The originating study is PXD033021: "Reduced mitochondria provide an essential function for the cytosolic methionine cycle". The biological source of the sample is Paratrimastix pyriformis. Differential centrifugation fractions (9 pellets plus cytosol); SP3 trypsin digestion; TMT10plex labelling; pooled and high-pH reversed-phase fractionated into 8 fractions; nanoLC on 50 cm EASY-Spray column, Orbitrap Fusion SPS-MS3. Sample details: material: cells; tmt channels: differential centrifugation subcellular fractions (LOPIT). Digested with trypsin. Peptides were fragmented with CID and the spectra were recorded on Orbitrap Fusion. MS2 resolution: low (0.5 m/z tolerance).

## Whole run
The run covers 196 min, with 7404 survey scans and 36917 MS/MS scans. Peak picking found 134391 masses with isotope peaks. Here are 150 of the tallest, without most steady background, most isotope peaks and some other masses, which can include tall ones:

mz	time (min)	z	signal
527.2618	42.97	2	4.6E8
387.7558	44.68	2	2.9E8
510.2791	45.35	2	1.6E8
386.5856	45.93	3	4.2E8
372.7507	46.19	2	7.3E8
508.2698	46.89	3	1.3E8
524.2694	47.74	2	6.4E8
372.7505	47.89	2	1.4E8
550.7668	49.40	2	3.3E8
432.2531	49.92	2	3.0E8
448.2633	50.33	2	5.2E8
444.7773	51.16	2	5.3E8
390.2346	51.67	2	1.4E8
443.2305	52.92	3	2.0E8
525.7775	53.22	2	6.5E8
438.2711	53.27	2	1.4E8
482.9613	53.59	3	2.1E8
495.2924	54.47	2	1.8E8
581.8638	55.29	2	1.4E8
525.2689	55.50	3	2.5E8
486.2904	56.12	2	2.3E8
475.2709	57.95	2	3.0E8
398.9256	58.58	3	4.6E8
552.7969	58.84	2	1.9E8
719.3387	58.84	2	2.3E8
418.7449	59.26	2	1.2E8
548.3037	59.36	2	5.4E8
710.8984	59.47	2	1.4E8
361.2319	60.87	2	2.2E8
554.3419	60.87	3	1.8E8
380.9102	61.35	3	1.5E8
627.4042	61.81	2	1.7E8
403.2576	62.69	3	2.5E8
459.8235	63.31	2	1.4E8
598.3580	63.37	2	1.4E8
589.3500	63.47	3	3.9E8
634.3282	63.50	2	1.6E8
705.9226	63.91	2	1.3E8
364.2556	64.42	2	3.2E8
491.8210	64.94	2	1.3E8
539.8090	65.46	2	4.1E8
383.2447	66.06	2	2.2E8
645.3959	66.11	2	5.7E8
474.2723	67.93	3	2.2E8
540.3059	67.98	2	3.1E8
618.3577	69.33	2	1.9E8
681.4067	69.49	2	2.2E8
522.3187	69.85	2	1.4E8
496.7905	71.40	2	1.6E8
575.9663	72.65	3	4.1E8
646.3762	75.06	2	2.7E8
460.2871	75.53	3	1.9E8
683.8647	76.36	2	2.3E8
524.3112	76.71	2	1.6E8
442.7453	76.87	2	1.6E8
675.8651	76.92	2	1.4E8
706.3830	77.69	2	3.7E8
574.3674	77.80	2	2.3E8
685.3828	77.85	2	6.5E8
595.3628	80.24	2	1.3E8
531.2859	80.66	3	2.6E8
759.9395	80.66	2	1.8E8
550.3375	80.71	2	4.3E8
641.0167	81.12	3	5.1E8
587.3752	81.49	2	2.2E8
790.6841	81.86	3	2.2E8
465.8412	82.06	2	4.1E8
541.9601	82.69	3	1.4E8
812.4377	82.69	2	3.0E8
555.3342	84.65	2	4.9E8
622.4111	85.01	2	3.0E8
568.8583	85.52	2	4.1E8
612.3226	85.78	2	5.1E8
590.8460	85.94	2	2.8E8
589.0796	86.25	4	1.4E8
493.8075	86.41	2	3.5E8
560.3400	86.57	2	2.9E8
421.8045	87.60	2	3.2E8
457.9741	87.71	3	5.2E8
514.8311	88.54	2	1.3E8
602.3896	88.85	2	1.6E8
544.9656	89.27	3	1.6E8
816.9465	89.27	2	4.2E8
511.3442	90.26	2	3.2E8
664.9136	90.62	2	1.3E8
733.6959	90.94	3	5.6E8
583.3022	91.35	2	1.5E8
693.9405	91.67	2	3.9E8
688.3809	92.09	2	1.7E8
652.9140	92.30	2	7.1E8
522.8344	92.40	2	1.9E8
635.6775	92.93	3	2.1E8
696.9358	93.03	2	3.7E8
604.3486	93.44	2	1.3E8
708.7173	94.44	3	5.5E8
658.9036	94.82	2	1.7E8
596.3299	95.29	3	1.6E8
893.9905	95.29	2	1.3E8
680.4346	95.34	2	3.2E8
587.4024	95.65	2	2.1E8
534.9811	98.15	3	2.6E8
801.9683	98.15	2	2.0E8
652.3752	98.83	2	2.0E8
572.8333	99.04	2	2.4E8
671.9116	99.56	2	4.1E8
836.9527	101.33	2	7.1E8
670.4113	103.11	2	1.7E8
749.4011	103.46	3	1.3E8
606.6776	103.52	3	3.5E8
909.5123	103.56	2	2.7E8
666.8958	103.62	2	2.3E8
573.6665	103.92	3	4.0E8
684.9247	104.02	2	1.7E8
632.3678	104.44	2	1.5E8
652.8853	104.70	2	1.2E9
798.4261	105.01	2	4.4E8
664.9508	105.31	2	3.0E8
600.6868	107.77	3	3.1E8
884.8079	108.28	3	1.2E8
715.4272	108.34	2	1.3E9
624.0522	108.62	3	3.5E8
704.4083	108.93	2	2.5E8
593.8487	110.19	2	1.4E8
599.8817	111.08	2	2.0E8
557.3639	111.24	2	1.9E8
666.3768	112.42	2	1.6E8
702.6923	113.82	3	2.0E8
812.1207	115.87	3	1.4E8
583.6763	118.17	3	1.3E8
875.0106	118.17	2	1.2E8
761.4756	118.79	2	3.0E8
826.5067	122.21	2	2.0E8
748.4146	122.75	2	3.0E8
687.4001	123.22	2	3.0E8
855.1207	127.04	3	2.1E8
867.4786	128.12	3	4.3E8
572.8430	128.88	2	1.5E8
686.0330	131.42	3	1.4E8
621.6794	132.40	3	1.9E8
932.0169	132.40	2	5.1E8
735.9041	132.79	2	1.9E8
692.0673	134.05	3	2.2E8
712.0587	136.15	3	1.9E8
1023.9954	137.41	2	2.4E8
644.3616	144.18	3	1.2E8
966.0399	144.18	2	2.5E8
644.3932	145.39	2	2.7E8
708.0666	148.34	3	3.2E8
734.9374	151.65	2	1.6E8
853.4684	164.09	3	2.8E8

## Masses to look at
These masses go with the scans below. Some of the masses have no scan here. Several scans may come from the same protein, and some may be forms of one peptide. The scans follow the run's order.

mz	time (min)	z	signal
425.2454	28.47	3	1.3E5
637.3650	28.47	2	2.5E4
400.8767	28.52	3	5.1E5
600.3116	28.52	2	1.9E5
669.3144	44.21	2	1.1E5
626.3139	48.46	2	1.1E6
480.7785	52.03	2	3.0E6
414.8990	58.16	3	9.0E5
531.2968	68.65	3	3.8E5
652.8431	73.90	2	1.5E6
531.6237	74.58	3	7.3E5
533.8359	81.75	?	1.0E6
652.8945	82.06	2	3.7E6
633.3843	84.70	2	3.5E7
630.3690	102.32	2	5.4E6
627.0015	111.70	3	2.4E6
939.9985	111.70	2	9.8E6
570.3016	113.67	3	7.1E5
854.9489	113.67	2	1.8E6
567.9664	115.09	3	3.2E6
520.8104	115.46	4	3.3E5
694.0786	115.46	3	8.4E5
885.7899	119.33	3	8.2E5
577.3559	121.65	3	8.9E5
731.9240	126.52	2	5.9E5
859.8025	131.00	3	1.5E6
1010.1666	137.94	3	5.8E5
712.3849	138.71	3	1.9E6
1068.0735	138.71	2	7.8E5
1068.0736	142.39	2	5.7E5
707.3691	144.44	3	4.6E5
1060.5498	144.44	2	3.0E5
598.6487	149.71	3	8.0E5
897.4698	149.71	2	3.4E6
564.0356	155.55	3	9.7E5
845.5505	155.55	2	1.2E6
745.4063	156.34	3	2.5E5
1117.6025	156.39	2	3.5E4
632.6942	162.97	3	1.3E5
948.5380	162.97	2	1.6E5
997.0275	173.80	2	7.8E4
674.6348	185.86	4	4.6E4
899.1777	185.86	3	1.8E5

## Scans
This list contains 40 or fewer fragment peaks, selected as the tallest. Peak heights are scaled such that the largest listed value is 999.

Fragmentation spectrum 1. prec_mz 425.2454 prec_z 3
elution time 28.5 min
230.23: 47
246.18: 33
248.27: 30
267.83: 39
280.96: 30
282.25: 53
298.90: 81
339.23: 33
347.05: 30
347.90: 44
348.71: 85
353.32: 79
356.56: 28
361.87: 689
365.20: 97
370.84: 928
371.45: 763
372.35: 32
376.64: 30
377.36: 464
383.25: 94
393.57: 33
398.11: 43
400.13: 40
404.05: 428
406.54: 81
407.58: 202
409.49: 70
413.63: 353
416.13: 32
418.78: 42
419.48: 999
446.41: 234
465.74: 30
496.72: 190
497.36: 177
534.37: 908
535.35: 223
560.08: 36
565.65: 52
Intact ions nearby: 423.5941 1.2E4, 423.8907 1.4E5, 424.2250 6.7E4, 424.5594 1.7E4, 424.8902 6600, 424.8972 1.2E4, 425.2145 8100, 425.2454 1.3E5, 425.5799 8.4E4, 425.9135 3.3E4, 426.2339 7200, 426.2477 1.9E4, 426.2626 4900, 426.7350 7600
Fragment ions:
y4++	267.83
b3	282.25
b4-H2O	365.20
b5++	370.84
y7+++	377.36
b4	383.25
y8+++	406.54
y5++	446.41
y6++	496.72
y4	534.37
y4 isotope	535.35
Call: GSHTK[+229.1629]PYVR
Certainty: 0.95
Close rivals: n/a
Source protein: 60S ribosomal protein L18-2 (PAPYR_6502, A0ABQ8UIS3)

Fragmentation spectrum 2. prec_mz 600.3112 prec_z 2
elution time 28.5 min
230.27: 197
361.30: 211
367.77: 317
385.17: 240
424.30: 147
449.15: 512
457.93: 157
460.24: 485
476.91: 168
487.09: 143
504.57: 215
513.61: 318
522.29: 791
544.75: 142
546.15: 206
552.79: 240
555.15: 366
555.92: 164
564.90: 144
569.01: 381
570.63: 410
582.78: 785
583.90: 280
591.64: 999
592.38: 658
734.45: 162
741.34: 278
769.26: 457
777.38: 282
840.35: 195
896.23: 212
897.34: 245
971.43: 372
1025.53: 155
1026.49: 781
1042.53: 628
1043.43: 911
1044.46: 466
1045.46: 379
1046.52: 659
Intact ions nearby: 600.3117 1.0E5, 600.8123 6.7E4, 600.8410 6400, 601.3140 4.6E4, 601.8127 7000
Fragment ions:
b2	424.30
p-H2O++	591.64
b6 or y7-NH3	896.23
b7	1025.53
Call: [+229.1629]-GHC[+57.0215]ALQER
Certainty: 0.90
Close rivals: n/a
Source protein: GPI mannosyltransferase I (PAPYR_3436, A0ABQ8UMK2)

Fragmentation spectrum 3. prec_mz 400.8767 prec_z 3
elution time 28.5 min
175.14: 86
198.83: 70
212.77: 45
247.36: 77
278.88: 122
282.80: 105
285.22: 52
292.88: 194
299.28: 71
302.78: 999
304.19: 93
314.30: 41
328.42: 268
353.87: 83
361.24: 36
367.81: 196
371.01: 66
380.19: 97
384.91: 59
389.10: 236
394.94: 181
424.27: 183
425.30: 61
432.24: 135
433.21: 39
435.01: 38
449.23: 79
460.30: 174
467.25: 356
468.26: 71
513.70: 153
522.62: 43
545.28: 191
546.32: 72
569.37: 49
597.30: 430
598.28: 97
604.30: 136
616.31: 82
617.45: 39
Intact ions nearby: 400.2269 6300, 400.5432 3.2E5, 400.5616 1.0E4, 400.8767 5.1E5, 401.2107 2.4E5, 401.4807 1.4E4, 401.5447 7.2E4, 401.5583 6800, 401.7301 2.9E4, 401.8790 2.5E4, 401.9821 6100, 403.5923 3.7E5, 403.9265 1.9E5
Fragment ions:
y1	175.14
b2++	212.77
b3++	292.88
y2	304.19
b4++	328.42
b5++	384.91
y6++	389.10
p-H2O+++	394.94
b2	424.27
b2 isotope	425.30
y3	432.24
y3 isotope	433.21
y4	545.28
y4 isotope	546.32
y5	616.31
y5 isotope	617.45
Call: [+229.1629]-GHC[+57.0215]ALQER at M+1
Certainty: 0.98
Close rivals: n/a
Source protein: GPI mannosyltransferase I (PAPYR_3436, A0ABQ8UMK2)

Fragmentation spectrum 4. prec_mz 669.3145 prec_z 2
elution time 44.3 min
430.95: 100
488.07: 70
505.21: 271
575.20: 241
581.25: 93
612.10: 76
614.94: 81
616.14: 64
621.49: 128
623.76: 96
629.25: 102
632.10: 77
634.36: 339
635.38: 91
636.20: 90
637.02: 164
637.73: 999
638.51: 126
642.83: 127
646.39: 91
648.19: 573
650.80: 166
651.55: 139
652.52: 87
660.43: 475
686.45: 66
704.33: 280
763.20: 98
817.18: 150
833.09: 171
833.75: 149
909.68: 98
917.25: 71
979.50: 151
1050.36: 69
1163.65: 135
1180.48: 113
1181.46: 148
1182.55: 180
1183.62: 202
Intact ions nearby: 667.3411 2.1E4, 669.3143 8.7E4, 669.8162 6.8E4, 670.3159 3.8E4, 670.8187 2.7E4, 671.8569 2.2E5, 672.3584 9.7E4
Fragment ions:
y4-NH3	488.07
y4	505.21
b3	575.20
y5	634.36
y5 isotope	635.38
p-H2O++	660.43
b4-H2O	686.45
b4	704.33
y6	763.20
y8	979.50
b7	1050.36
b8	1163.65
Call: [+229.1629]-ESEEEC[+57.0215]GLR
Certainty: 0.99
Close rivals: n/a
Source protein: Nudix hydrolase domain-containing protein (PAPYR_6204, A0ABQ8UFN4)

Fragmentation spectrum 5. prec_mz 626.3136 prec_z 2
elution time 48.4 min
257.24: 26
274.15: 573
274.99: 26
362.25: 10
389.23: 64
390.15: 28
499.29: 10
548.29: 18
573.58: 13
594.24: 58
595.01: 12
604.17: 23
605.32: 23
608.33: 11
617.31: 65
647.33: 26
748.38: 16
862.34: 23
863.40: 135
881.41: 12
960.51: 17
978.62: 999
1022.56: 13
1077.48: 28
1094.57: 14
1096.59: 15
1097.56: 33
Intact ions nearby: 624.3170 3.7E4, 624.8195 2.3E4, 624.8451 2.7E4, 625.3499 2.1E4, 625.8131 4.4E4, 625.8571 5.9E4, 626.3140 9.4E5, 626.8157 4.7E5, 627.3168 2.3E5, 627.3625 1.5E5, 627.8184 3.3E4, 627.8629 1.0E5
Fragment ions:
y2-NH3	257.24
y2	274.15
y3	389.23
b1	390.15
b3	548.29
p-H2O++	617.31
b4	647.33
b5	748.38
y8	862.34
b6	863.40
b7	978.62
b8	1077.48
Call: [+229.1629]-C[+57.0215]GTVTDDVR
Certainty: 0.99
Close rivals: n/a
Source protein: 60S ribosomal protein L18-2 (PAPYR_6502, A0ABQ8UIS3)

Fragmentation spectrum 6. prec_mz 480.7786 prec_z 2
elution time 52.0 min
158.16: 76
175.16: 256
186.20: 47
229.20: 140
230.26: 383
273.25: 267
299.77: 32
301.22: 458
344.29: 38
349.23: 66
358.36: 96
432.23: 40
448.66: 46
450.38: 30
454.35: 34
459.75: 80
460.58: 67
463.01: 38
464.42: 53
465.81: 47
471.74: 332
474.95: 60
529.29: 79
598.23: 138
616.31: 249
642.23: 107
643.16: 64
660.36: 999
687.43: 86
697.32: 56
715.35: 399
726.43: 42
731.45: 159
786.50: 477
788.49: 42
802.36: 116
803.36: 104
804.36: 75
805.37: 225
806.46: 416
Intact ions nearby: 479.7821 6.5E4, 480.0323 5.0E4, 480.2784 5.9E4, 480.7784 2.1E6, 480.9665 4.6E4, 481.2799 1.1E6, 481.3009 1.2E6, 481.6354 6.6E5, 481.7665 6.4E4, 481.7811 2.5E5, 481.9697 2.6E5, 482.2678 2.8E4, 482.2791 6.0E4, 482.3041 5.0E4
Fragment ions:
y1-NH3	158.16
y1	175.16
y2-NH3	229.20
a1	273.25
b1	301.22
y4	432.23
p-H2O++	471.74
b3	529.29
b4-H2O	598.23
b4	616.31
y6	660.36
a5	687.43
b5-H2O	697.32
b5	715.35
b6	786.50
Call: [+229.1629]-APMSVAR
Certainty: 0.99
Close rivals: n/a
Source protein: 60S ribosomal protein L18-2 (PAPYR_6502, A0ABQ8UIS3)

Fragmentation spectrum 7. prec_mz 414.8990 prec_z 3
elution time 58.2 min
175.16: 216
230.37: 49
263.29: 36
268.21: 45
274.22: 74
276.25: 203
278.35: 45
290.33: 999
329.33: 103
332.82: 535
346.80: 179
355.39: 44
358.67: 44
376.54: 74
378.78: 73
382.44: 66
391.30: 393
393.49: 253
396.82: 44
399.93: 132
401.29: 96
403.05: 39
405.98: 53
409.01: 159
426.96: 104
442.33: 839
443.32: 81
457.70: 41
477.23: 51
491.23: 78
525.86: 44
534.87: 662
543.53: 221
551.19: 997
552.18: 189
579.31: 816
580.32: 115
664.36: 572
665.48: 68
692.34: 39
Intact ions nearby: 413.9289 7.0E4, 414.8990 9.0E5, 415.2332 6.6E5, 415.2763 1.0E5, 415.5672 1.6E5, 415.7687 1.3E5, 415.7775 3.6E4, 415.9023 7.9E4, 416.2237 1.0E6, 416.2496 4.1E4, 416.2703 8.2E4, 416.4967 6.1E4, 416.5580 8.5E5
Fragment ions:
y1	175.16
y4++	276.25
y2	290.33
b1	329.33
y5++	332.82
b4++	346.80
y3	391.30
y6++	401.29
p-H2O+++	409.01
b5++	426.96
b2	442.33
b2 isotope	443.32
y7++	457.70
b6++	477.23
b7++	534.87
y4	551.19
y4 isotope	552.18
b3	579.31
b3 isotope	580.32
y5	664.36
y5 isotope	665.48
b4	692.34
Call: [+229.1629]-VIHLC[+57.0215]TDR
Certainty: 0.99
Close rivals: n/a
Source protein: B9 domain-containing protein 2 (PAPYR_13538, A0ABQ8UVC2)

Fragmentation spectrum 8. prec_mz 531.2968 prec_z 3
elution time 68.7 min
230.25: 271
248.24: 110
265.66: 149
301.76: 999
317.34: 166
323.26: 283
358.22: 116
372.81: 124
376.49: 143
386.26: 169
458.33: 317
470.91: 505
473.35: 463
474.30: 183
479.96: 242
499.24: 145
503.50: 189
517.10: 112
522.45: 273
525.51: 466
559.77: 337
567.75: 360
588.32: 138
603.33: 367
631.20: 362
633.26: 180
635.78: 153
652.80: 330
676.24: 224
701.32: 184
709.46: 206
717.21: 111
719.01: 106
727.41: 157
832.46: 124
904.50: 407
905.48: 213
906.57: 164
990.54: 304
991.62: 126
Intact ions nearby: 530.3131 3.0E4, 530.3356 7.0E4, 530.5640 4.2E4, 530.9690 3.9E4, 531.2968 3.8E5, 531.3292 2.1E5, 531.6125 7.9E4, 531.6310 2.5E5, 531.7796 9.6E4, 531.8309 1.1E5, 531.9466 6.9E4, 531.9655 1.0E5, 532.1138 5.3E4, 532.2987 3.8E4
Fragment ions:
b3++	301.76
a1	358.22
b5++	372.81
b1	386.26
y4	458.33
b7++	503.50
p-H2O+++	525.51
b8++	567.75
b9++	603.33
b10++	652.80
y6	701.32
b11++	709.46
b5-NH3	727.41
y9	990.54
y9 isotope	991.62
Call: [+229.1629]-RTDAAFNEAVLR
Certainty: 0.99
Close rivals: n/a
Source protein: 60S ribosomal protein L18-2 (PAPYR_6502, A0ABQ8UIS3)

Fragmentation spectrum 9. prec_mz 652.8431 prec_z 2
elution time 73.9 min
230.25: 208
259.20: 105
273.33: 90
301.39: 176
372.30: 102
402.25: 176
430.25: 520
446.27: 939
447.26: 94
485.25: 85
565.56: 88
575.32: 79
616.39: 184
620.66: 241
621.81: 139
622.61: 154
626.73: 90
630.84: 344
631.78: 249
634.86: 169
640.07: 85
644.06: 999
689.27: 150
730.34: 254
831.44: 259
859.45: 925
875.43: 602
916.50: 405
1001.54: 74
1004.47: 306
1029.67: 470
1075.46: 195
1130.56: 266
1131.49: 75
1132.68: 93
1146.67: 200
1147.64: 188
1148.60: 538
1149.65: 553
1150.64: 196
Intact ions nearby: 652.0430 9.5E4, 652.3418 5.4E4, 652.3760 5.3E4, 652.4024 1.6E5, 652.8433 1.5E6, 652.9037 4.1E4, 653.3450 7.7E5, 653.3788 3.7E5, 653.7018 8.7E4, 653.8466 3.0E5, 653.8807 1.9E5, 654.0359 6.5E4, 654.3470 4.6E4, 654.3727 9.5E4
Fragment ions:
y2-NH3	259.20
a1	273.33
b1	301.39
y3-NH3	372.30
a2	402.25
b2	430.25
y4	446.27
y4 isotope	447.26
y5	575.32
b3	616.39
p-H2O++	644.06
y6	689.27
b4	730.34
a5	831.44
b5	859.45
y7	875.43
b6	916.50
a7	1001.54
y8	1004.47
b7	1029.67
b8	1130.56
b8 isotope	1131.49
Call: [+229.1629]-AEWNEGLTR
Certainty: 0.99
Close rivals: n/a
Source protein: Defective in cullin neddylation protein (PAPYR_8593, A0ABQ8UFR0)

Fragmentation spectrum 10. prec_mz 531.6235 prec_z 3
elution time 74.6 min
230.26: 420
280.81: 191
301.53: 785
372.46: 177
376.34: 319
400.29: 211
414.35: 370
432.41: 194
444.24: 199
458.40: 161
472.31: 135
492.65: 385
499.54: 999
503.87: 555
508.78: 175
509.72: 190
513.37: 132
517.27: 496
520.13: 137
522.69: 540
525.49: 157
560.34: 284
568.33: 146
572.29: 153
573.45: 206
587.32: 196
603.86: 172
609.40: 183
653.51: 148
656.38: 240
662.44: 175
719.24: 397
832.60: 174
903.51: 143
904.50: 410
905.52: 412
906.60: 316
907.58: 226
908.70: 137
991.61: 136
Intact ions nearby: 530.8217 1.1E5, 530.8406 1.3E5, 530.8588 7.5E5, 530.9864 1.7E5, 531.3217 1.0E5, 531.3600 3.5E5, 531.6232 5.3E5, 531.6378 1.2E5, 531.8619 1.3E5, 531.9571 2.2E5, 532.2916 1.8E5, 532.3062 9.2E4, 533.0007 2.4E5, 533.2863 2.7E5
Relative to scan 8, this peptide measures about 0.98 Da heavier. The peaks in common include scan 8's b3++, b7++ and y4.
Fragment ions:
b3++	301.53
y4	458.40
b7++	503.87
b8++	568.33
y5	587.32
b9++	603.86
b10++	653.51
b4-NH3	656.38
y8-NH3	903.51
y9	991.61
Call: [+229.1629]-RTDAAFN[+0.9840]EAVLR
Certainty: 0.90
Close rivals: n/a
Source protein: 60S ribosomal protein L18-2 (PAPYR_6502, A0ABQ8UIS3)

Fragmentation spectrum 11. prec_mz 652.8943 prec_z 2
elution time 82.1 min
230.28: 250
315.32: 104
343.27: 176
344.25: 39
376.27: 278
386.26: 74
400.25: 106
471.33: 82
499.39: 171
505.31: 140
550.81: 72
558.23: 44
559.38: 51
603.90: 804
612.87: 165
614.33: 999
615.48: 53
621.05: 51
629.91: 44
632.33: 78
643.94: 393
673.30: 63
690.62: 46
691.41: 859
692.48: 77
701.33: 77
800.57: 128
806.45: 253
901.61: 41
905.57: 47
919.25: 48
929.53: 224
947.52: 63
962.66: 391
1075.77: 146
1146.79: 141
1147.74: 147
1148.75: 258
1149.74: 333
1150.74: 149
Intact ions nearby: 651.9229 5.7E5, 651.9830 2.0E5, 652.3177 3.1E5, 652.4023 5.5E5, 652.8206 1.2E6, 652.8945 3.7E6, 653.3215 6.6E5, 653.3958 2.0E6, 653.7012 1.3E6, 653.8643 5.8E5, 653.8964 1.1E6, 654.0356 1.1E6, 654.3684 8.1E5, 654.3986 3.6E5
Fragment ions:
a1	315.32
b1	343.27
y1	376.27
b2	400.25
a3	471.33
b3	499.39
y2	505.31
b4	614.33
b4 isotope	615.48
p-H2O++	643.94
y4	691.41
y4 isotope	692.48
b5	701.33
b6	800.57
y5	806.45
a7	901.61
y6	905.57
b7	929.53
y7	962.66
Call: [+229.1629]-LGVDSVEK[+229.1629]
Certainty: 0.99
Close rivals: n/a
Source protein: Defective in cullin neddylation protein (PAPYR_8593, A0ABQ8UFR0)

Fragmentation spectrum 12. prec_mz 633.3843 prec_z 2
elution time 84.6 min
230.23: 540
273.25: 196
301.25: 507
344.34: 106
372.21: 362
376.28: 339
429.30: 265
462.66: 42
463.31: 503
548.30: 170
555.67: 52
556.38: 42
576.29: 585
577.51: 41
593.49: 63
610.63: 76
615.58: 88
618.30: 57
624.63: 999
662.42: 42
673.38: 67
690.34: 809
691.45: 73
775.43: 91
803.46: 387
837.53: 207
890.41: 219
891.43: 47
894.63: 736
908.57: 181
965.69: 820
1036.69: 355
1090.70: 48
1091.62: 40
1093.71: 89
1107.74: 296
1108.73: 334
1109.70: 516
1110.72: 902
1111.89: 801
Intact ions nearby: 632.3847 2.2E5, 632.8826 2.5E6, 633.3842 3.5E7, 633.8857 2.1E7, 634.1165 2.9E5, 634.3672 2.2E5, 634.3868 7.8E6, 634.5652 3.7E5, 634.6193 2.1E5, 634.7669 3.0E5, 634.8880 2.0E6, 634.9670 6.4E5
Fragment ions:
a1	273.25
b1	301.25
a2	344.34
b2	372.21
y1	376.28
b3	429.30
y2	463.31
a4	548.30
b4 or y3	576.29
p-H2O++	624.63
a5	662.42
y4 or b5	690.34
a6	775.43
b6	803.46
y5	837.53
b7	890.41
b7 isotope	891.43
y6	894.63
y7	965.69
Call: [+229.1629]-AAGFNLSK[+229.1629]
Certainty: 0.99
Close rivals: n/a
Source protein: Nudix hydrolase domain-containing protein (PAPYR_6204, A0ABQ8UFN4)

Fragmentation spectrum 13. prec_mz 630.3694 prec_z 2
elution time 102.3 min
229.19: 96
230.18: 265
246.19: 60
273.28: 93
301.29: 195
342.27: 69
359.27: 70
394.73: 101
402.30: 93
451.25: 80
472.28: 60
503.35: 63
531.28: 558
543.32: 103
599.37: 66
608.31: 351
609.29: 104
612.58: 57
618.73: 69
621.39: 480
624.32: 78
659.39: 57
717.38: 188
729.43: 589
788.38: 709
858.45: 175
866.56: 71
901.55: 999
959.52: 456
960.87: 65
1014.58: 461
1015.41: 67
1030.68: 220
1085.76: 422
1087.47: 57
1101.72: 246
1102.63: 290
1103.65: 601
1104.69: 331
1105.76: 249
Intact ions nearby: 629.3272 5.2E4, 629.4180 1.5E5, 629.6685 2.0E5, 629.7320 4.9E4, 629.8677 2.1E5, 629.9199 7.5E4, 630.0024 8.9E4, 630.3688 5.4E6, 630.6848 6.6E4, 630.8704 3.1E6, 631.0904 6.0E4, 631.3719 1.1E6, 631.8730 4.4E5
Fragment ions:
y2-NH3	229.19
y2	246.19
a1	273.28
b1	301.29
y3-NH3	342.27
y3	359.27
b2	402.30
y4	472.28
a3	503.35
b3	531.28
y5	543.32
p-H2O++	621.39
b4	717.38
y6	729.43
b5	788.38
y7	858.45
b6	901.55
y8	959.52
b7	1014.58
b7 isotope	1015.41
b8	1085.76
Call: [+229.1629]-ATEWALIAR
Certainty: 0.99
Close rivals: n/a
Source protein: Mast cell surface antigen-1 (PAPYR_2747, A0ABQ8UVW8)

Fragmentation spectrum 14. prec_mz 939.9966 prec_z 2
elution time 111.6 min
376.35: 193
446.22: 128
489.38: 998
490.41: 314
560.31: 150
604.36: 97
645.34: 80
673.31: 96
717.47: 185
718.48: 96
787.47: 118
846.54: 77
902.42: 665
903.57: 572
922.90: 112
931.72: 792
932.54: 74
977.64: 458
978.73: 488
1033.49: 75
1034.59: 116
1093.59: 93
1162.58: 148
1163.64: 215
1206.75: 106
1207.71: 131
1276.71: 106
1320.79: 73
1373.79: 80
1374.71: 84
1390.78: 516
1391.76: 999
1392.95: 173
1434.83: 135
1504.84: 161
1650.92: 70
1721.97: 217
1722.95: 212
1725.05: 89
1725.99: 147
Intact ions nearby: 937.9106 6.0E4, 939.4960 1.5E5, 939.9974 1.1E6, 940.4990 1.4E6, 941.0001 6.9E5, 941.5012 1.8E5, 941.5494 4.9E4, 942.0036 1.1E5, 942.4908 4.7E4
Fragment ions:
y1	376.35
b2	446.22
y2	489.38
y2 isotope	490.41
b3	560.31
y3	604.36
a4	645.34
b4	673.31
y4	717.47
y4 isotope	718.48
b5	787.47
y5	846.54
b6	902.42
y6	977.64
b7	1033.49
b8	1162.58
y8	1206.75
b10-NH3	1373.79
b10-NH3 isotope	1374.71
b10	1390.78
Call: [+229.1629]-SENLNDMELDLK[+229.1629]
Certainty: 0.99
Close rivals: n/a
Source protein: Glycoprotein 25l (PAPYR_1553, A0ABQ8UWD0)

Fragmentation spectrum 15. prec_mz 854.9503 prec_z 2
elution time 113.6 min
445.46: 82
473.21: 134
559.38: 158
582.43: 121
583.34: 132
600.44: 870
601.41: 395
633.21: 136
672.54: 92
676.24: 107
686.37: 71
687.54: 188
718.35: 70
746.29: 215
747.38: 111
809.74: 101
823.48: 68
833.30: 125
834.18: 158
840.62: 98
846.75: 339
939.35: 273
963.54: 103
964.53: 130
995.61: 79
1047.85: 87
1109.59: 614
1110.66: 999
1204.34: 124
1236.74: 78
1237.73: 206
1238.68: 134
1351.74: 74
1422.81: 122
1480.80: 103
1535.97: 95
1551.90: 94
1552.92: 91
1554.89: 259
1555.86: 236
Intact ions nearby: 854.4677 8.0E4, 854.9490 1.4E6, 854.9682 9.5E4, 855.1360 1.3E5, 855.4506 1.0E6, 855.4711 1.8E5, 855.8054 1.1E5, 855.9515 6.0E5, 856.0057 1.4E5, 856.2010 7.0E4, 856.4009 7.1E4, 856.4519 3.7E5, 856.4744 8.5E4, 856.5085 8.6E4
Fragment ions:
a3	445.46
b3	473.21
y5-H2O	582.43
y5-NH3	583.34
y5	600.44
y5 isotope	601.41
b4	633.21
a5	718.35
b5	746.29
b5 isotope	747.38
y8	963.54
b8	1109.59
y10	1236.74
b9	1237.73
b9 isotope	1238.68
y12	1422.81
Call: [+229.1629]-GGEC[+57.0215]ITFDQLALR
Certainty: 0.99
Close rivals: n/a
Source protein: 60S ribosomal protein L18-2 (PAPYR_6502, A0ABQ8UIS3)

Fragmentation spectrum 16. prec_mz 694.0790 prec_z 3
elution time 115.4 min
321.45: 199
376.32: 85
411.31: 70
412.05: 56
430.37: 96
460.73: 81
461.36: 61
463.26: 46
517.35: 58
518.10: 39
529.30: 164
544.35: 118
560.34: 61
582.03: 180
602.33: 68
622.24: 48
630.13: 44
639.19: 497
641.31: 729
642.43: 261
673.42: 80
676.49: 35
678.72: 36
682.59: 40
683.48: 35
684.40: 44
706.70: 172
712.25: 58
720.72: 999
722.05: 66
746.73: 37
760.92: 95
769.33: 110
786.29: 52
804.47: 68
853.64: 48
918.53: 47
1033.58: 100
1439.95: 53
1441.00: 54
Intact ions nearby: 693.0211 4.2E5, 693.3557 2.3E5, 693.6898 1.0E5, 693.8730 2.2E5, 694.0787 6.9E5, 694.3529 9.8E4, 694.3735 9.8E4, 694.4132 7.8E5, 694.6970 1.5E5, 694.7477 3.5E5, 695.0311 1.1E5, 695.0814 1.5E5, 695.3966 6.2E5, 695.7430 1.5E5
Fragment ions:
y4++	321.45
y1	376.32
b5++	411.31
y2-NH3	430.37
b6++	460.73
b7++	517.35
y3	544.35
b8++	582.03
b9++	639.19
y4	641.31
y4 isotope	642.43
b4	684.40
b10++	720.72
b11++	769.33
y5	804.47
y6	918.53
b7	1033.58
b10	1439.95
b10 isotope	1441.00
Call: [+229.1629]-VLIEHVLENYPPAK[+229.1629]
Certainty: 0.99
Close rivals: n/a
Source protein: Suppressor of Mek1 (PAPYR_10055, A0ABQ8U9P0)

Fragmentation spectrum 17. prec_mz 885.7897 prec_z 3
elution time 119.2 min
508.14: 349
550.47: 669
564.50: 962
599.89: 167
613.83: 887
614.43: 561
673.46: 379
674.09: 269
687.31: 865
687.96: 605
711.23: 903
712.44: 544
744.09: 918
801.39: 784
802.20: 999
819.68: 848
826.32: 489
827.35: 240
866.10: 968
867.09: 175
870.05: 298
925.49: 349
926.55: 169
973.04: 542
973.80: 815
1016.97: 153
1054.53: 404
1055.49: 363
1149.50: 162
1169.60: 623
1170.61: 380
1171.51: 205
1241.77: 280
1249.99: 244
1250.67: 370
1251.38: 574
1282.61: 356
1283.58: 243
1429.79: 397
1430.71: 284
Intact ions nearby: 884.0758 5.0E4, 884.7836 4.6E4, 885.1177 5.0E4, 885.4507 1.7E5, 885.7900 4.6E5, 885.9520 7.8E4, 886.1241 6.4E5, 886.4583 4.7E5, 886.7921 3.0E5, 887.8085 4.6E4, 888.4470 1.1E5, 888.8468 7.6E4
Fragment ions:
b5++	508.14
b6++	564.50
y6	711.23
b9++	744.09
b10++	801.39
y7	826.32
y7 isotope	827.35
b11++	866.10
y8	925.49
y8 isotope	926.55
b13++	973.04
b14++	1016.97
y9	1054.53
y18++	1149.50
y10	1169.60
y10 isotope	1170.61
y11	1282.61
y11 isotope	1283.58
y12	1429.79
y12 isotope	1430.71
Call: [+229.1629]-ENK[+229.1629]PSIVFIDEVDSMC[+57.0215]SAR
Certainty: 0.99
Close rivals: n/a
Source protein: Vacuolar protein sorting-associated protein 4A (PAPYR_3255, A0ABQ8UQ55)

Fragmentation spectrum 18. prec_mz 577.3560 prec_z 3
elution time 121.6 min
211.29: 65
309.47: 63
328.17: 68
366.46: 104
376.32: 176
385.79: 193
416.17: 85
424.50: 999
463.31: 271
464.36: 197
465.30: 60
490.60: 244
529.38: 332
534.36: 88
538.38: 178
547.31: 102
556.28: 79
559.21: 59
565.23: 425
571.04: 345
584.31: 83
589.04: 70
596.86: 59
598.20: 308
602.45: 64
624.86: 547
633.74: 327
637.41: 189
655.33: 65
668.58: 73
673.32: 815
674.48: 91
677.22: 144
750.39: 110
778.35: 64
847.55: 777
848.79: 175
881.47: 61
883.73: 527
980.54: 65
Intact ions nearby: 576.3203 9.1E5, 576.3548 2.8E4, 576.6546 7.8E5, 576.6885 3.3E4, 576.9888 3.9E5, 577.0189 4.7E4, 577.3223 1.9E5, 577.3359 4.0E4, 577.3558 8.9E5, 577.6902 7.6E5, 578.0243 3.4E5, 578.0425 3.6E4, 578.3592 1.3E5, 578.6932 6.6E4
Fragment ions:
b6++	385.79
b2	416.17
y7++	424.50
b8++	490.60
y9++	529.38
y4	538.38
b9++	547.31
y10++	565.23
b4-H2O	584.31
b10++	596.86
b4	602.45
y5	637.41
b5-H2O	655.33
b5	673.32
b5 isotope	674.48
y6	750.39
b13++	778.35
y7	847.55
b8	980.54
Call: [+229.1629]-ADVSAPLPLVLHLR
Certainty: 0.99
Close rivals: n/a
Source protein: Autophagy protein 5 (PAPYR_3143, A0ABQ8UMW9)

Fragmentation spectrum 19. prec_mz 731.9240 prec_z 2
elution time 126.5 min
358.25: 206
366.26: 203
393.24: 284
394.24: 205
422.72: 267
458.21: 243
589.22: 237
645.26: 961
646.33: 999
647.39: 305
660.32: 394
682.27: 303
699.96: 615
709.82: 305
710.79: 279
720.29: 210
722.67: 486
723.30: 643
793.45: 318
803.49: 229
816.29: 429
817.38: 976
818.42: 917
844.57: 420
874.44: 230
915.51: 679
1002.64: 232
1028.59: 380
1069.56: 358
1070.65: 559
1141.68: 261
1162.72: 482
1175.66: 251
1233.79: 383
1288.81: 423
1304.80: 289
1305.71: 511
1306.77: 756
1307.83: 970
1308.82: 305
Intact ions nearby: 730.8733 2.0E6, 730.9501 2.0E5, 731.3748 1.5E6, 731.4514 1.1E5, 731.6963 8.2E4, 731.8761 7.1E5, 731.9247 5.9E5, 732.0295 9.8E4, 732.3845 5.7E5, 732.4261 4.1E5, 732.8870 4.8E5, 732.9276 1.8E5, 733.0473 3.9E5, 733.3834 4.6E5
Fragment ions:
b3	589.22
b4	660.32
p-H2O++	723.30
y7	803.49
b6	844.57
y8	874.44
b7	915.51
y9	1002.64
b8	1028.59
y10	1162.72
b9	1175.66
b10	1288.81
Call: [+229.1629]-AC[+57.0215]QAALAIFLR
Certainty: 0.99
Close rivals: n/a
Source protein: Mast cell surface antigen-1 (PAPYR_2747, A0ABQ8UVW8)

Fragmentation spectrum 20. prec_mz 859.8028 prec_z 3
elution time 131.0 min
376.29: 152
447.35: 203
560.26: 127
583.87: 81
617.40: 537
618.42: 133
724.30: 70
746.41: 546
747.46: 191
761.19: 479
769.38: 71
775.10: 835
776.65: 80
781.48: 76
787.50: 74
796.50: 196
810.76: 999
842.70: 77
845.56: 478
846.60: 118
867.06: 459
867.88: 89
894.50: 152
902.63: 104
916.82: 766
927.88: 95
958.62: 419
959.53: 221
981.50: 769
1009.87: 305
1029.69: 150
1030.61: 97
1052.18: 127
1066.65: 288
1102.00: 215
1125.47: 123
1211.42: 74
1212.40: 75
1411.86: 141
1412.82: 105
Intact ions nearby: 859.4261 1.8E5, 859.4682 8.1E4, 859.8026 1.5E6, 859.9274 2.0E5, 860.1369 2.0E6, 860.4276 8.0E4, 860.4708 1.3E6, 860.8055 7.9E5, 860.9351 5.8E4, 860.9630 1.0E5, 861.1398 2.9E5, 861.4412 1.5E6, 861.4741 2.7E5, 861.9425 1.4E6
Fragment ions:
y1	376.29
y2	447.35
y3	560.26
y9++	583.87
y4	617.40
y4 isotope	618.42
b4	724.30
y5	746.41
y5 isotope	747.46
b12++	775.10
y12-H2O++	776.65
b5	781.48
b13++	810.76
y14++	842.70
y6	845.56
y6 isotope	846.60
b14++	867.06
b6	894.50
b15++	916.82
y16++	927.88
y7	958.62
y7 isotope	959.53
b17++	1009.87
y8	1029.69
y8 isotope	1030.61
b19++	1102.00
y19++	1125.47
Call: [+229.1629]-VFTFGIGGQC[+57.0215]DHALVEGLAK[+229.1629]
Certainty: 0.99
Close rivals: n/a
Source protein: Mast cell surface antigen-1 (PAPYR_2747, A0ABQ8UVW8)

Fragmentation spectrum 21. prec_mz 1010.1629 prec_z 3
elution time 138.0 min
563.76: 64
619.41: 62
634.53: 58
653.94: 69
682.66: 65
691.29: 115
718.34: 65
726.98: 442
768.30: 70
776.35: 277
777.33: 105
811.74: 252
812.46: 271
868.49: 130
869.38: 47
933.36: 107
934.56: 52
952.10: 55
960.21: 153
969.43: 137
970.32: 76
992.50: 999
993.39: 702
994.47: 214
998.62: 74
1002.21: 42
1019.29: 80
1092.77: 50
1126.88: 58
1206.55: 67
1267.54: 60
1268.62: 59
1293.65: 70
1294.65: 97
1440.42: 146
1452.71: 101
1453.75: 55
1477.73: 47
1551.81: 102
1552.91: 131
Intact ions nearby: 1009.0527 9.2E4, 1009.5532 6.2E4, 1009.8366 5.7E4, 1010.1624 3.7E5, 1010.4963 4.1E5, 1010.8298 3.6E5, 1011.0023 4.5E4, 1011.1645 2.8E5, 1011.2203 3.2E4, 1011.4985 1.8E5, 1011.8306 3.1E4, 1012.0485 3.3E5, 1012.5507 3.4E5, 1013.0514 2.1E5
Fragment ions:
y5	619.41
b11++	691.29
b12++	726.98
b13++	776.35
b14++	811.74
b15++	868.49
b6	933.36
b6 isotope	934.56
b17++	969.43
y8	992.50
y8 isotope	993.39
b18++	1019.29
b9	1267.54
b9 isotope	1268.62
y11	1293.65
b12	1452.71
b12 isotope	1453.75
y13	1477.73
b13	1551.81
Call: [+229.1629]-MAEEGWGNYGGAVALDSVPLYQQSTR
Certainty: 0.90
Close rivals: n/a
Source protein: Cadherin-like beta-sandwich-like domain-containing protein (PAPYR_7943, A0ABQ8UBR7)

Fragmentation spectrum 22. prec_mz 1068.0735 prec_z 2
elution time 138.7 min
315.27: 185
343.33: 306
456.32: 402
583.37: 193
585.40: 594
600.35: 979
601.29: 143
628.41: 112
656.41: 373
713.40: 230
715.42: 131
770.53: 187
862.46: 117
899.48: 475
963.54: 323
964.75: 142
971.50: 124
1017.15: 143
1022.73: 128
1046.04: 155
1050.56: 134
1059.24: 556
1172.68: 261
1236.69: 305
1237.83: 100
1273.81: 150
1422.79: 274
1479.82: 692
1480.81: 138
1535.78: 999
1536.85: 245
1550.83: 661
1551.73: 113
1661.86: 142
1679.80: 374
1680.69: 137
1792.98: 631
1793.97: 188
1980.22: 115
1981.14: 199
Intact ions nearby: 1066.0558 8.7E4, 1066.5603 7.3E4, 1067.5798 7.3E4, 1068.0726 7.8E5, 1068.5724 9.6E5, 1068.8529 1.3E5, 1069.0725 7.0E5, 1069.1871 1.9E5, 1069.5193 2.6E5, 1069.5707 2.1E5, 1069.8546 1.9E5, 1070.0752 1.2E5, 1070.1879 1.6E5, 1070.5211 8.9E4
Compared with scan 15, the neutral mass is about 426.25 Da heavier. Shared peaks include scan 15's y5, y8, y10 and y12. Moved by the same mass: that scan's b3 to 899.48 (b7 here), b5 to 1172.68 (b9 here), b8 to 1535.78 (b12 here).
Fragment ions:
a1	315.27
b1	343.33
b2	456.32
y5-NH3	583.37
b3	585.40
y5	600.35
y5 isotope	601.29
a4	628.41
b4	656.41
b5	713.40
y6	715.42
b6	770.53
y7	862.46
b7	899.48
y8	963.54
p-H2O++	1059.24
b9	1172.68
y10	1236.69
y10 isotope	1237.83
b10	1273.81
y12	1422.79
y13	1479.82
y13 isotope	1480.81
b12	1535.78
b12 isotope	1536.85
y14	1550.83
y14 isotope	1551.73
y15-H2O	1661.86
y15	1679.80
y15 isotope	1680.69
y16	1792.98
y16 isotope	1793.97
Call: [+229.1629]-IIQ[+0.9840]AGGEC[+57.0215]ITFDQLALR
Certainty: 0.99
Close rivals: n/a
Source protein: 60S ribosomal protein L18-2 (PAPYR_6502, A0ABQ8UIS3)

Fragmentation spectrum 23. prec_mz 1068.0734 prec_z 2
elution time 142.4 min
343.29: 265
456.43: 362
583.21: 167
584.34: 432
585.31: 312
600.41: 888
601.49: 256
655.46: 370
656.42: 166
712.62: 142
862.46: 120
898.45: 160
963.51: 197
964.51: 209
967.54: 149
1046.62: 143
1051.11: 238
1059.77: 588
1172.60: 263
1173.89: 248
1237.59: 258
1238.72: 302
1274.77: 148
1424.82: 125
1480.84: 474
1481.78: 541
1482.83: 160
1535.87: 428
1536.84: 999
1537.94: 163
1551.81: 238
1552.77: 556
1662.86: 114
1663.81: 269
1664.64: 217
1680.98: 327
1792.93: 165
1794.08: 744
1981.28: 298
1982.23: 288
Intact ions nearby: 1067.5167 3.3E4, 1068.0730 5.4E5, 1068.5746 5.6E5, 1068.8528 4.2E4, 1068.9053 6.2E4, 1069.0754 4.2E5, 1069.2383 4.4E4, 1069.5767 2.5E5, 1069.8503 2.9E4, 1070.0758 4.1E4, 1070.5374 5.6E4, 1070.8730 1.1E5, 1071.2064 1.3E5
Fragment ions: -
Call: unassigned

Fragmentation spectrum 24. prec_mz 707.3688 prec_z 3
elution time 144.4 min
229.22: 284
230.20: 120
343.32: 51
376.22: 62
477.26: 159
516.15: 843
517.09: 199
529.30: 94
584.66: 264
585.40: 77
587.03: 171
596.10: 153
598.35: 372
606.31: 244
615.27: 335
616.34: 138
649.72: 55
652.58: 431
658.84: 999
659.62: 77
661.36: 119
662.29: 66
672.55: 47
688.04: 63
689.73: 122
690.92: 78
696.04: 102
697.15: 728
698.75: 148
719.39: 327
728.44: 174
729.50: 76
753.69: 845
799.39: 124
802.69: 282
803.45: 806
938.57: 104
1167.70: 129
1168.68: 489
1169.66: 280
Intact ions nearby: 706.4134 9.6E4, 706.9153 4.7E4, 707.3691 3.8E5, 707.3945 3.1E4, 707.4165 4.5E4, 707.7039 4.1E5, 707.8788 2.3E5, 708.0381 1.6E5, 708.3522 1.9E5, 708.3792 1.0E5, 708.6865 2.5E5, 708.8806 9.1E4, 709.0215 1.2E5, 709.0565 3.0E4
Fragment ions:
y4	516.15
y4 isotope	517.09
b3-H2O	529.30
b9-H2O++	587.03
b9++	596.10
y5	615.27
b10-H2O++	652.58
b10++	661.36
b11-H2O++	688.04
b11++	697.15
y6	728.44
y6 isotope	729.50
b12++	753.69
y7	799.39
b13++	802.69
Call: [+229.1629]-VFADLNAETMALVPEDR
Certainty: 0.90
Close rivals: n/a
Source protein: GPI mannosyltransferase I (PAPYR_3436, A0ABQ8UMK2)

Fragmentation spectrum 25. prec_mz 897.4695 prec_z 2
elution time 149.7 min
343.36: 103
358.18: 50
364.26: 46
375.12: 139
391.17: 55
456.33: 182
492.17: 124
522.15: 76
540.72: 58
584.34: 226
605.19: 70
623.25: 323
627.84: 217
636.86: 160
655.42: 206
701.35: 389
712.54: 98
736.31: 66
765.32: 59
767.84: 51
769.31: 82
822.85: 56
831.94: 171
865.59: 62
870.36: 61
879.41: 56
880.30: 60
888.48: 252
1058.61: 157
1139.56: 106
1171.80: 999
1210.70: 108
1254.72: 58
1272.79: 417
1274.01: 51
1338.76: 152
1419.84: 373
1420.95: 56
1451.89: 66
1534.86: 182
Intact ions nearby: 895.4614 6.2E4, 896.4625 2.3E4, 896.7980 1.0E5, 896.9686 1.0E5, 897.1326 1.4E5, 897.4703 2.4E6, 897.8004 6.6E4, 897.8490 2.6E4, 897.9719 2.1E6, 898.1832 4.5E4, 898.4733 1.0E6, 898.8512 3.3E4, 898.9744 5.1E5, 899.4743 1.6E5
Against scan 22, the neutral mass is about 341.21 Da lighter. The peaks in common include scan 22's b1 and b2. Moved by the same mass: that scan's y15 to 1338.76 (y12 here), y16 to 1451.89 (y13 here).
Fragment ions:
b1	343.36
y3-NH3	358.18
y3	375.12
b2	456.33
y4	522.15
b3	584.34
y5-H2O	605.19
y5	623.25
b4	655.42
b5	712.54
y6	736.31
b6	769.31
y7-NH3	879.41
p-H2O++	888.48
b8	1058.61
y10	1139.56
b9	1171.80
y11	1210.70
b10-H2O	1254.72
b10	1272.79
y12	1338.76
b11	1419.84
b11 isotope	1420.95
y13	1451.89
b12	1534.86
Call: [+229.1629]-IIQAGGEC[+57.0215]ITFDQL
Certainty: 0.99
Close rivals: n/a
Source protein: 60S ribosomal protein L18-2 (PAPYR_6502, A0ABQ8UIS3)

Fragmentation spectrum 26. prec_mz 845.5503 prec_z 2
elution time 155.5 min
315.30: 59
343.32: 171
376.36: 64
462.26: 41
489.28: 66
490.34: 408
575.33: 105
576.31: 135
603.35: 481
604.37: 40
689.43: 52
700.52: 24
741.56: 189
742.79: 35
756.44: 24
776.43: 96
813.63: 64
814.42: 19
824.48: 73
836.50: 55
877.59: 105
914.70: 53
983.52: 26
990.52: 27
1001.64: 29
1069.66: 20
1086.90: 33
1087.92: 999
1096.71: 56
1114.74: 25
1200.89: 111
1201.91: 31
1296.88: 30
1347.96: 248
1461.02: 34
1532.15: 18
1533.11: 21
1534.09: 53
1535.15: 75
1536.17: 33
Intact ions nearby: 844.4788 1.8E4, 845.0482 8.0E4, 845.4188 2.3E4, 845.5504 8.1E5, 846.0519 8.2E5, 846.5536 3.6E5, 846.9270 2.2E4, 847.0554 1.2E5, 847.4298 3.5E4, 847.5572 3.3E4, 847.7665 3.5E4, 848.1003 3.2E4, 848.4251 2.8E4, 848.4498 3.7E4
Fragment ions:
a1	315.30
b1	343.32
y1	376.36
a2	462.26
y2	489.28
b2	490.34
a3	575.33
y3	576.31
b3	603.35
b3 isotope	604.37
y4	689.43
b4	700.52
y5	776.43
b5	813.63
p-H2O++	836.50
y6	877.59
b6	914.70
b7-H2O	983.52
y7	990.52
b7	1001.64
y8-H2O	1069.66
a8	1086.90
y8	1087.92
b8-H2O	1096.71
b8	1114.74
y9	1200.89
b10-H2O	1296.88
y10	1347.96
Call: [+229.1629]-IFLPITSISLK[+229.1629]
Certainty: 0.99
Close rivals: n/a
Source protein: Suppressor of Mek1 (PAPYR_10055, A0ABQ8U9P0)

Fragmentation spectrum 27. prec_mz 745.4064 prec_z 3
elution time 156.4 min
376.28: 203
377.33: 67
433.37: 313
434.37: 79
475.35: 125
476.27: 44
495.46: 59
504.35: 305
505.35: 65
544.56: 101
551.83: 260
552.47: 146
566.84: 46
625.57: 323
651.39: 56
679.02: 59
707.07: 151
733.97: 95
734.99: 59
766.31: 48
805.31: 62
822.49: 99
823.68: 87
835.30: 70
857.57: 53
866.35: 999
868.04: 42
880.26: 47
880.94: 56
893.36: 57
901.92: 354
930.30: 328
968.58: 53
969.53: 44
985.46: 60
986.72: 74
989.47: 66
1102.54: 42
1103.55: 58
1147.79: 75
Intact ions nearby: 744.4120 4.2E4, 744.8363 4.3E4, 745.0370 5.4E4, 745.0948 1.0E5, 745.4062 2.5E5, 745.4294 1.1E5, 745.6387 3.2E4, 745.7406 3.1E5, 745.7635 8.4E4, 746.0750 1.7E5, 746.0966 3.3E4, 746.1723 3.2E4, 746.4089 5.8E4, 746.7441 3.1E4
Fragment ions:
y1	376.28
y1 isotope	377.33
y2	433.37
y2 isotope	434.37
y3	504.35
y3 isotope	505.35
b3	544.56
b8++	551.83
y8++	566.84
b9++	625.57
y4	651.39
b10++	707.07
y6	822.49
b13++	866.35
b14++	901.92
b15++	930.30
y7-NH3	968.58
y7	985.46
b7	989.47
b8	1102.54
Call: [+229.1629]-ANEAFLNLFYGNFAGK[+229.1629]
Certainty: 0.99
Close rivals: n/a
Source protein: Suppressor of Mek1 (PAPYR_10055, A0ABQ8U9P0)

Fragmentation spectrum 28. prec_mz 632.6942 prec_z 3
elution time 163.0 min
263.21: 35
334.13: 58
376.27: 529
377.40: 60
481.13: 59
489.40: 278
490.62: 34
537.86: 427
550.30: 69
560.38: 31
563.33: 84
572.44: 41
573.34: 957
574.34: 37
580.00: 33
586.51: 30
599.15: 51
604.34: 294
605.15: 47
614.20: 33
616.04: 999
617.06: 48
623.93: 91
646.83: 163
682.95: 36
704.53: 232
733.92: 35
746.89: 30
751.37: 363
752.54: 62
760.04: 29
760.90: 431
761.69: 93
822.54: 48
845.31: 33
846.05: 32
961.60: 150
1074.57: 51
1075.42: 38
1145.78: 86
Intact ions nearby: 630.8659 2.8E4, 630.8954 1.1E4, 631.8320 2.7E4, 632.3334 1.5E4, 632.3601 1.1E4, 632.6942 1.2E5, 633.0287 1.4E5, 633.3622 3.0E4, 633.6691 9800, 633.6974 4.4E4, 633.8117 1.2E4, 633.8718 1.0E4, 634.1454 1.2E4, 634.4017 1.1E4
Fragment ions:
y1	376.27
y1 isotope	377.40
y2	489.40
b7++	537.86
b3	563.33
b8++	573.34
y3	604.34
y3 isotope	605.15
b9++	646.83
b10++	704.53
y4	751.37
y4 isotope	752.54
b11++	760.90
y5	822.54
b6	961.60
b7	1074.57
b7 isotope	1075.42
b8	1145.78
Call: [+229.1629]-GYLPWDLAFDIK[+229.1629]
Certainty: 0.99
Close rivals: n/a
Source protein: Mast cell surface antigen-1 (PAPYR_2747, A0ABQ8UVW8)

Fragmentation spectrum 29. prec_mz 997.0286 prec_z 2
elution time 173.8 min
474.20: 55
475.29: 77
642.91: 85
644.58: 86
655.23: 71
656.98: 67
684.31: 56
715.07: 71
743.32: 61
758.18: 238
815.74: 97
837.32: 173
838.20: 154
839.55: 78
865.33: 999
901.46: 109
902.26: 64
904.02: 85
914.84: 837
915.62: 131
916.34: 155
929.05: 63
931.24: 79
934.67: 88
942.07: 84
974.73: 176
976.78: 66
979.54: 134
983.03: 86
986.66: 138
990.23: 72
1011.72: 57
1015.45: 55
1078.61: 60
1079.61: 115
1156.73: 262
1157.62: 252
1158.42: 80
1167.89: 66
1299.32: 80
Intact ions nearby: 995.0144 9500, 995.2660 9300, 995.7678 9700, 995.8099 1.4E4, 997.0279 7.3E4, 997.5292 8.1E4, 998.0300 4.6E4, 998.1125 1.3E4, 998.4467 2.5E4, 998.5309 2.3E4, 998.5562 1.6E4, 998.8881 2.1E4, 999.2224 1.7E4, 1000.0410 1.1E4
Fragment ions: -
Call: none found

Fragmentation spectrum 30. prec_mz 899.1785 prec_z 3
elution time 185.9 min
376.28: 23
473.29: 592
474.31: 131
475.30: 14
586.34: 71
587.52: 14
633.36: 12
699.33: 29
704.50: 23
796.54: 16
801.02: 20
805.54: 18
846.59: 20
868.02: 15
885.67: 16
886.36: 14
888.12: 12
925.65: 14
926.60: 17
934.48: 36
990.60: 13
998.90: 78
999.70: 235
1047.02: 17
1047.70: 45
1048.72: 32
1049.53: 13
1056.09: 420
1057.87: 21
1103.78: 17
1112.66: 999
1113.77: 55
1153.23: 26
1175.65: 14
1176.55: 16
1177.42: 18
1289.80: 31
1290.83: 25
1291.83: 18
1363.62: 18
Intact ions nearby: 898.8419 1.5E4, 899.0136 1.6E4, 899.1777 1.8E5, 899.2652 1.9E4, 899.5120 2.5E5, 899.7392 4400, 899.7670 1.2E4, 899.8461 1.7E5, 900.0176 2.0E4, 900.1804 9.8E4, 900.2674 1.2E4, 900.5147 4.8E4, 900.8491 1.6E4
Fragment ions:
y1	376.28
y2	473.29
y2 isotope	474.31
y3	586.34
y3 isotope	587.52
y4	699.33
b4	704.50
y5	846.59
b6	934.48
b16++	998.90
b7	1047.70
b7 isotope	1048.72
b10	1289.80
b10 isotope	1290.83
Call: [+229.1629]-ITFITELGANSDVMQFLIPK[+229.1629]
Certainty: 0.99
Close rivals: n/a
Source protein: Mast cell surface antigen-1 (PAPYR_2747, A0ABQ8UVW8)

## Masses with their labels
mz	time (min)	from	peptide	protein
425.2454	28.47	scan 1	GSHTK[+229.1629]PYVR	60S ribosomal protein L18-2 (A0ABQ8UIS3)
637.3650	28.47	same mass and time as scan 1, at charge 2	GSHTK[+229.1629]PYVR	60S ribosomal protein L18-2 (A0ABQ8UIS3)
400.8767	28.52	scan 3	[+229.1629]-GHC[+57.0215]ALQER at M+1	GPI mannosyltransferase I (A0ABQ8UMK2)
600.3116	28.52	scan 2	[+229.1629]-GHC[+57.0215]ALQER	GPI mannosyltransferase I (A0ABQ8UMK2)
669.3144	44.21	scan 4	[+229.1629]-ESEEEC[+57.0215]GLR	Nudix hydrolase domain-containing protein (A0ABQ8UFN4)
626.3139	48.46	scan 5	[+229.1629]-C[+57.0215]GTVTDDVR	60S ribosomal protein L18-2 (A0ABQ8UIS3)
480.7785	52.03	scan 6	[+229.1629]-APMSVAR	60S ribosomal protein L18-2 (A0ABQ8UIS3)
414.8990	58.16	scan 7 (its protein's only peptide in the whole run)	[+229.1629]-VIHLC[+57.0215]TDR	B9 domain-containing protein 2 (A0ABQ8UVC2) (rests on one peptide)
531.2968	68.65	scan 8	[+229.1629]-RTDAAFNEAVLR	60S ribosomal protein L18-2 (A0ABQ8UIS3)
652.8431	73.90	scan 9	[+229.1629]-AEWNEGLTR	Defective in cullin neddylation protein (A0ABQ8UFR0)
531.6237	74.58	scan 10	[+229.1629]-RTDAAFN[+0.9840]EAVLR	60S ribosomal protein L18-2 (A0ABQ8UIS3)
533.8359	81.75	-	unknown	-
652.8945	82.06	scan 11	[+229.1629]-LGVDSVEK[+229.1629]	Defective in cullin neddylation protein (A0ABQ8UFR0)
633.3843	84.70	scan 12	[+229.1629]-AAGFNLSK[+229.1629]	Nudix hydrolase domain-containing protein (A0ABQ8UFN4)
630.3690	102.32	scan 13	[+229.1629]-ATEWALIAR	Mast cell surface antigen-1 (A0ABQ8UVW8)
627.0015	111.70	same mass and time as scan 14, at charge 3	[+229.1629]-SENLNDMELDLK[+229.1629]	Glycoprotein 25l (A0ABQ8UWD0)
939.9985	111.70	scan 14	[+229.1629]-SENLNDMELDLK[+229.1629]	Glycoprotein 25l (A0ABQ8UWD0)
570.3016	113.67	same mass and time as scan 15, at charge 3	[+229.1629]-GGEC[+57.0215]ITFDQLALR	60S ribosomal protein L18-2 (A0ABQ8UIS3)
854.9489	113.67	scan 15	[+229.1629]-GGEC[+57.0215]ITFDQLALR	60S ribosomal protein L18-2 (A0ABQ8UIS3)
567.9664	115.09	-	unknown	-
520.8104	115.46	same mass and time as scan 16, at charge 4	[+229.1629]-VLIEHVLENYPPAK[+229.1629]	Suppressor of Mek1 (A0ABQ8U9P0)
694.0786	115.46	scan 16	[+229.1629]-VLIEHVLENYPPAK[+229.1629]	Suppressor of Mek1 (A0ABQ8U9P0)
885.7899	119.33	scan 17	[+229.1629]-ENK[+229.1629]PSIVFIDEVDSMC[+57.0215]SAR	Vacuolar protein sorting-associated protein 4A (A0ABQ8UQ55)
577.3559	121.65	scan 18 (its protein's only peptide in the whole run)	[+229.1629]-ADVSAPLPLVLHLR	Autophagy protein 5 (A0ABQ8UMW9) (rests on one peptide)
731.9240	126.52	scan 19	[+229.1629]-AC[+57.0215]QAALAIFLR	Mast cell surface antigen-1 (A0ABQ8UVW8)
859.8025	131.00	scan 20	[+229.1629]-VFTFGIGGQC[+57.0215]DHALVEGLAK[+229.1629]	Mast cell surface antigen-1 (A0ABQ8UVW8)
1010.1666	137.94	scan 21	[+229.1629]-MAEEGWGNYGGAVALDSVPLYQQSTR	Cadherin-like beta-sandwich-like domain-containing protein (A0ABQ8UBR7)
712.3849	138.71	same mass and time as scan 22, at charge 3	[+229.1629]-IIQ[+0.9840]AGGEC[+57.0215]ITFDQLALR	60S ribosomal protein L18-2 (A0ABQ8UIS3)
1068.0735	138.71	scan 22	[+229.1629]-IIQ[+0.9840]AGGEC[+57.0215]ITFDQLALR	60S ribosomal protein L18-2 (A0ABQ8UIS3)
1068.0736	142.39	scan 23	unknown	-
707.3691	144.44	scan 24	[+229.1629]-VFADLNAETMALVPEDR	GPI mannosyltransferase I (A0ABQ8UMK2)
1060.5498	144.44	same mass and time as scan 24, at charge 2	[+229.1629]-VFADLNAETMALVPEDR	GPI mannosyltransferase I (A0ABQ8UMK2)
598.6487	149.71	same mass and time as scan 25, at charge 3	[+229.1629]-IIQAGGEC[+57.0215]ITFDQL	60S ribosomal protein L18-2 (A0ABQ8UIS3)
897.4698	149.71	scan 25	[+229.1629]-IIQAGGEC[+57.0215]ITFDQL	60S ribosomal protein L18-2 (A0ABQ8UIS3)
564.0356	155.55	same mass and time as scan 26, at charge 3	[+229.1629]-IFLPITSISLK[+229.1629]	Suppressor of Mek1 (A0ABQ8U9P0)
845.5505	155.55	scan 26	[+229.1629]-IFLPITSISLK[+229.1629]	Suppressor of Mek1 (A0ABQ8U9P0)
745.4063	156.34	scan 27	[+229.1629]-ANEAFLNLFYGNFAGK[+229.1629]	Suppressor of Mek1 (A0ABQ8U9P0)
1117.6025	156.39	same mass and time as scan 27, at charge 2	[+229.1629]-ANEAFLNLFYGNFAGK[+229.1629]	Suppressor of Mek1 (A0ABQ8U9P0)
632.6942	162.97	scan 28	[+229.1629]-GYLPWDLAFDIK[+229.1629]	Mast cell surface antigen-1 (A0ABQ8UVW8)
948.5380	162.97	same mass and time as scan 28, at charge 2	[+229.1629]-GYLPWDLAFDIK[+229.1629]	Mast cell surface antigen-1 (A0ABQ8UVW8)
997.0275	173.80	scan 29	unknown	-
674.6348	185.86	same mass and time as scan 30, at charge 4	[+229.1629]-ITFITELGANSDVMQFLIPK[+229.1629]	Mast cell surface antigen-1 (A0ABQ8UVW8)
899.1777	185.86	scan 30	[+229.1629]-ITFITELGANSDVMQFLIPK[+229.1629]	Mast cell surface antigen-1 (A0ABQ8UVW8)

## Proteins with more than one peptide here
- Scans 1, 5, 6, 8, 10, 15, 22 and 25: 7 peptides of 60S ribosomal protein L18-2 (PAPYR_6502, A0ABQ8UIS3). These scans cover residues 116-127, 137-143, 159-167, 189-205 and 236-244 of its 304 residues.
- Scans 2, 3 and 24: 2 peptides of GPI mannosyltransferase I (PAPYR_3436, A0ABQ8UMK2). These scans cover residues 133-149 and 565-572 of its 1725 residues.
- Scans 4 and 12: 2 peptides of Nudix hydrolase domain-containing protein (PAPYR_6204, A0ABQ8UFN4). These scans cover residues 60-67 and 241-249 of its 369 residues.
- Scans 9 and 11: 2 peptides of Defective in cullin neddylation protein (PAPYR_8593, A0ABQ8UFR0). These scans cover residues 116-132 of its 257 residues.
- Scans 13, 19, 20, 28 and 30: 5 peptides of Mast cell surface antigen-1 (PAPYR_2747, A0ABQ8UVW8). These scans cover residues 127-146, 220-231, 291-301, 400-419 and 932-940 of its 966 residues.
- Scans 16, 26 and 27: 3 peptides of Suppressor of Mek1 (PAPYR_10055, A0ABQ8U9P0). These scans cover residues 741-767 and 889-902 of its 1116 residues.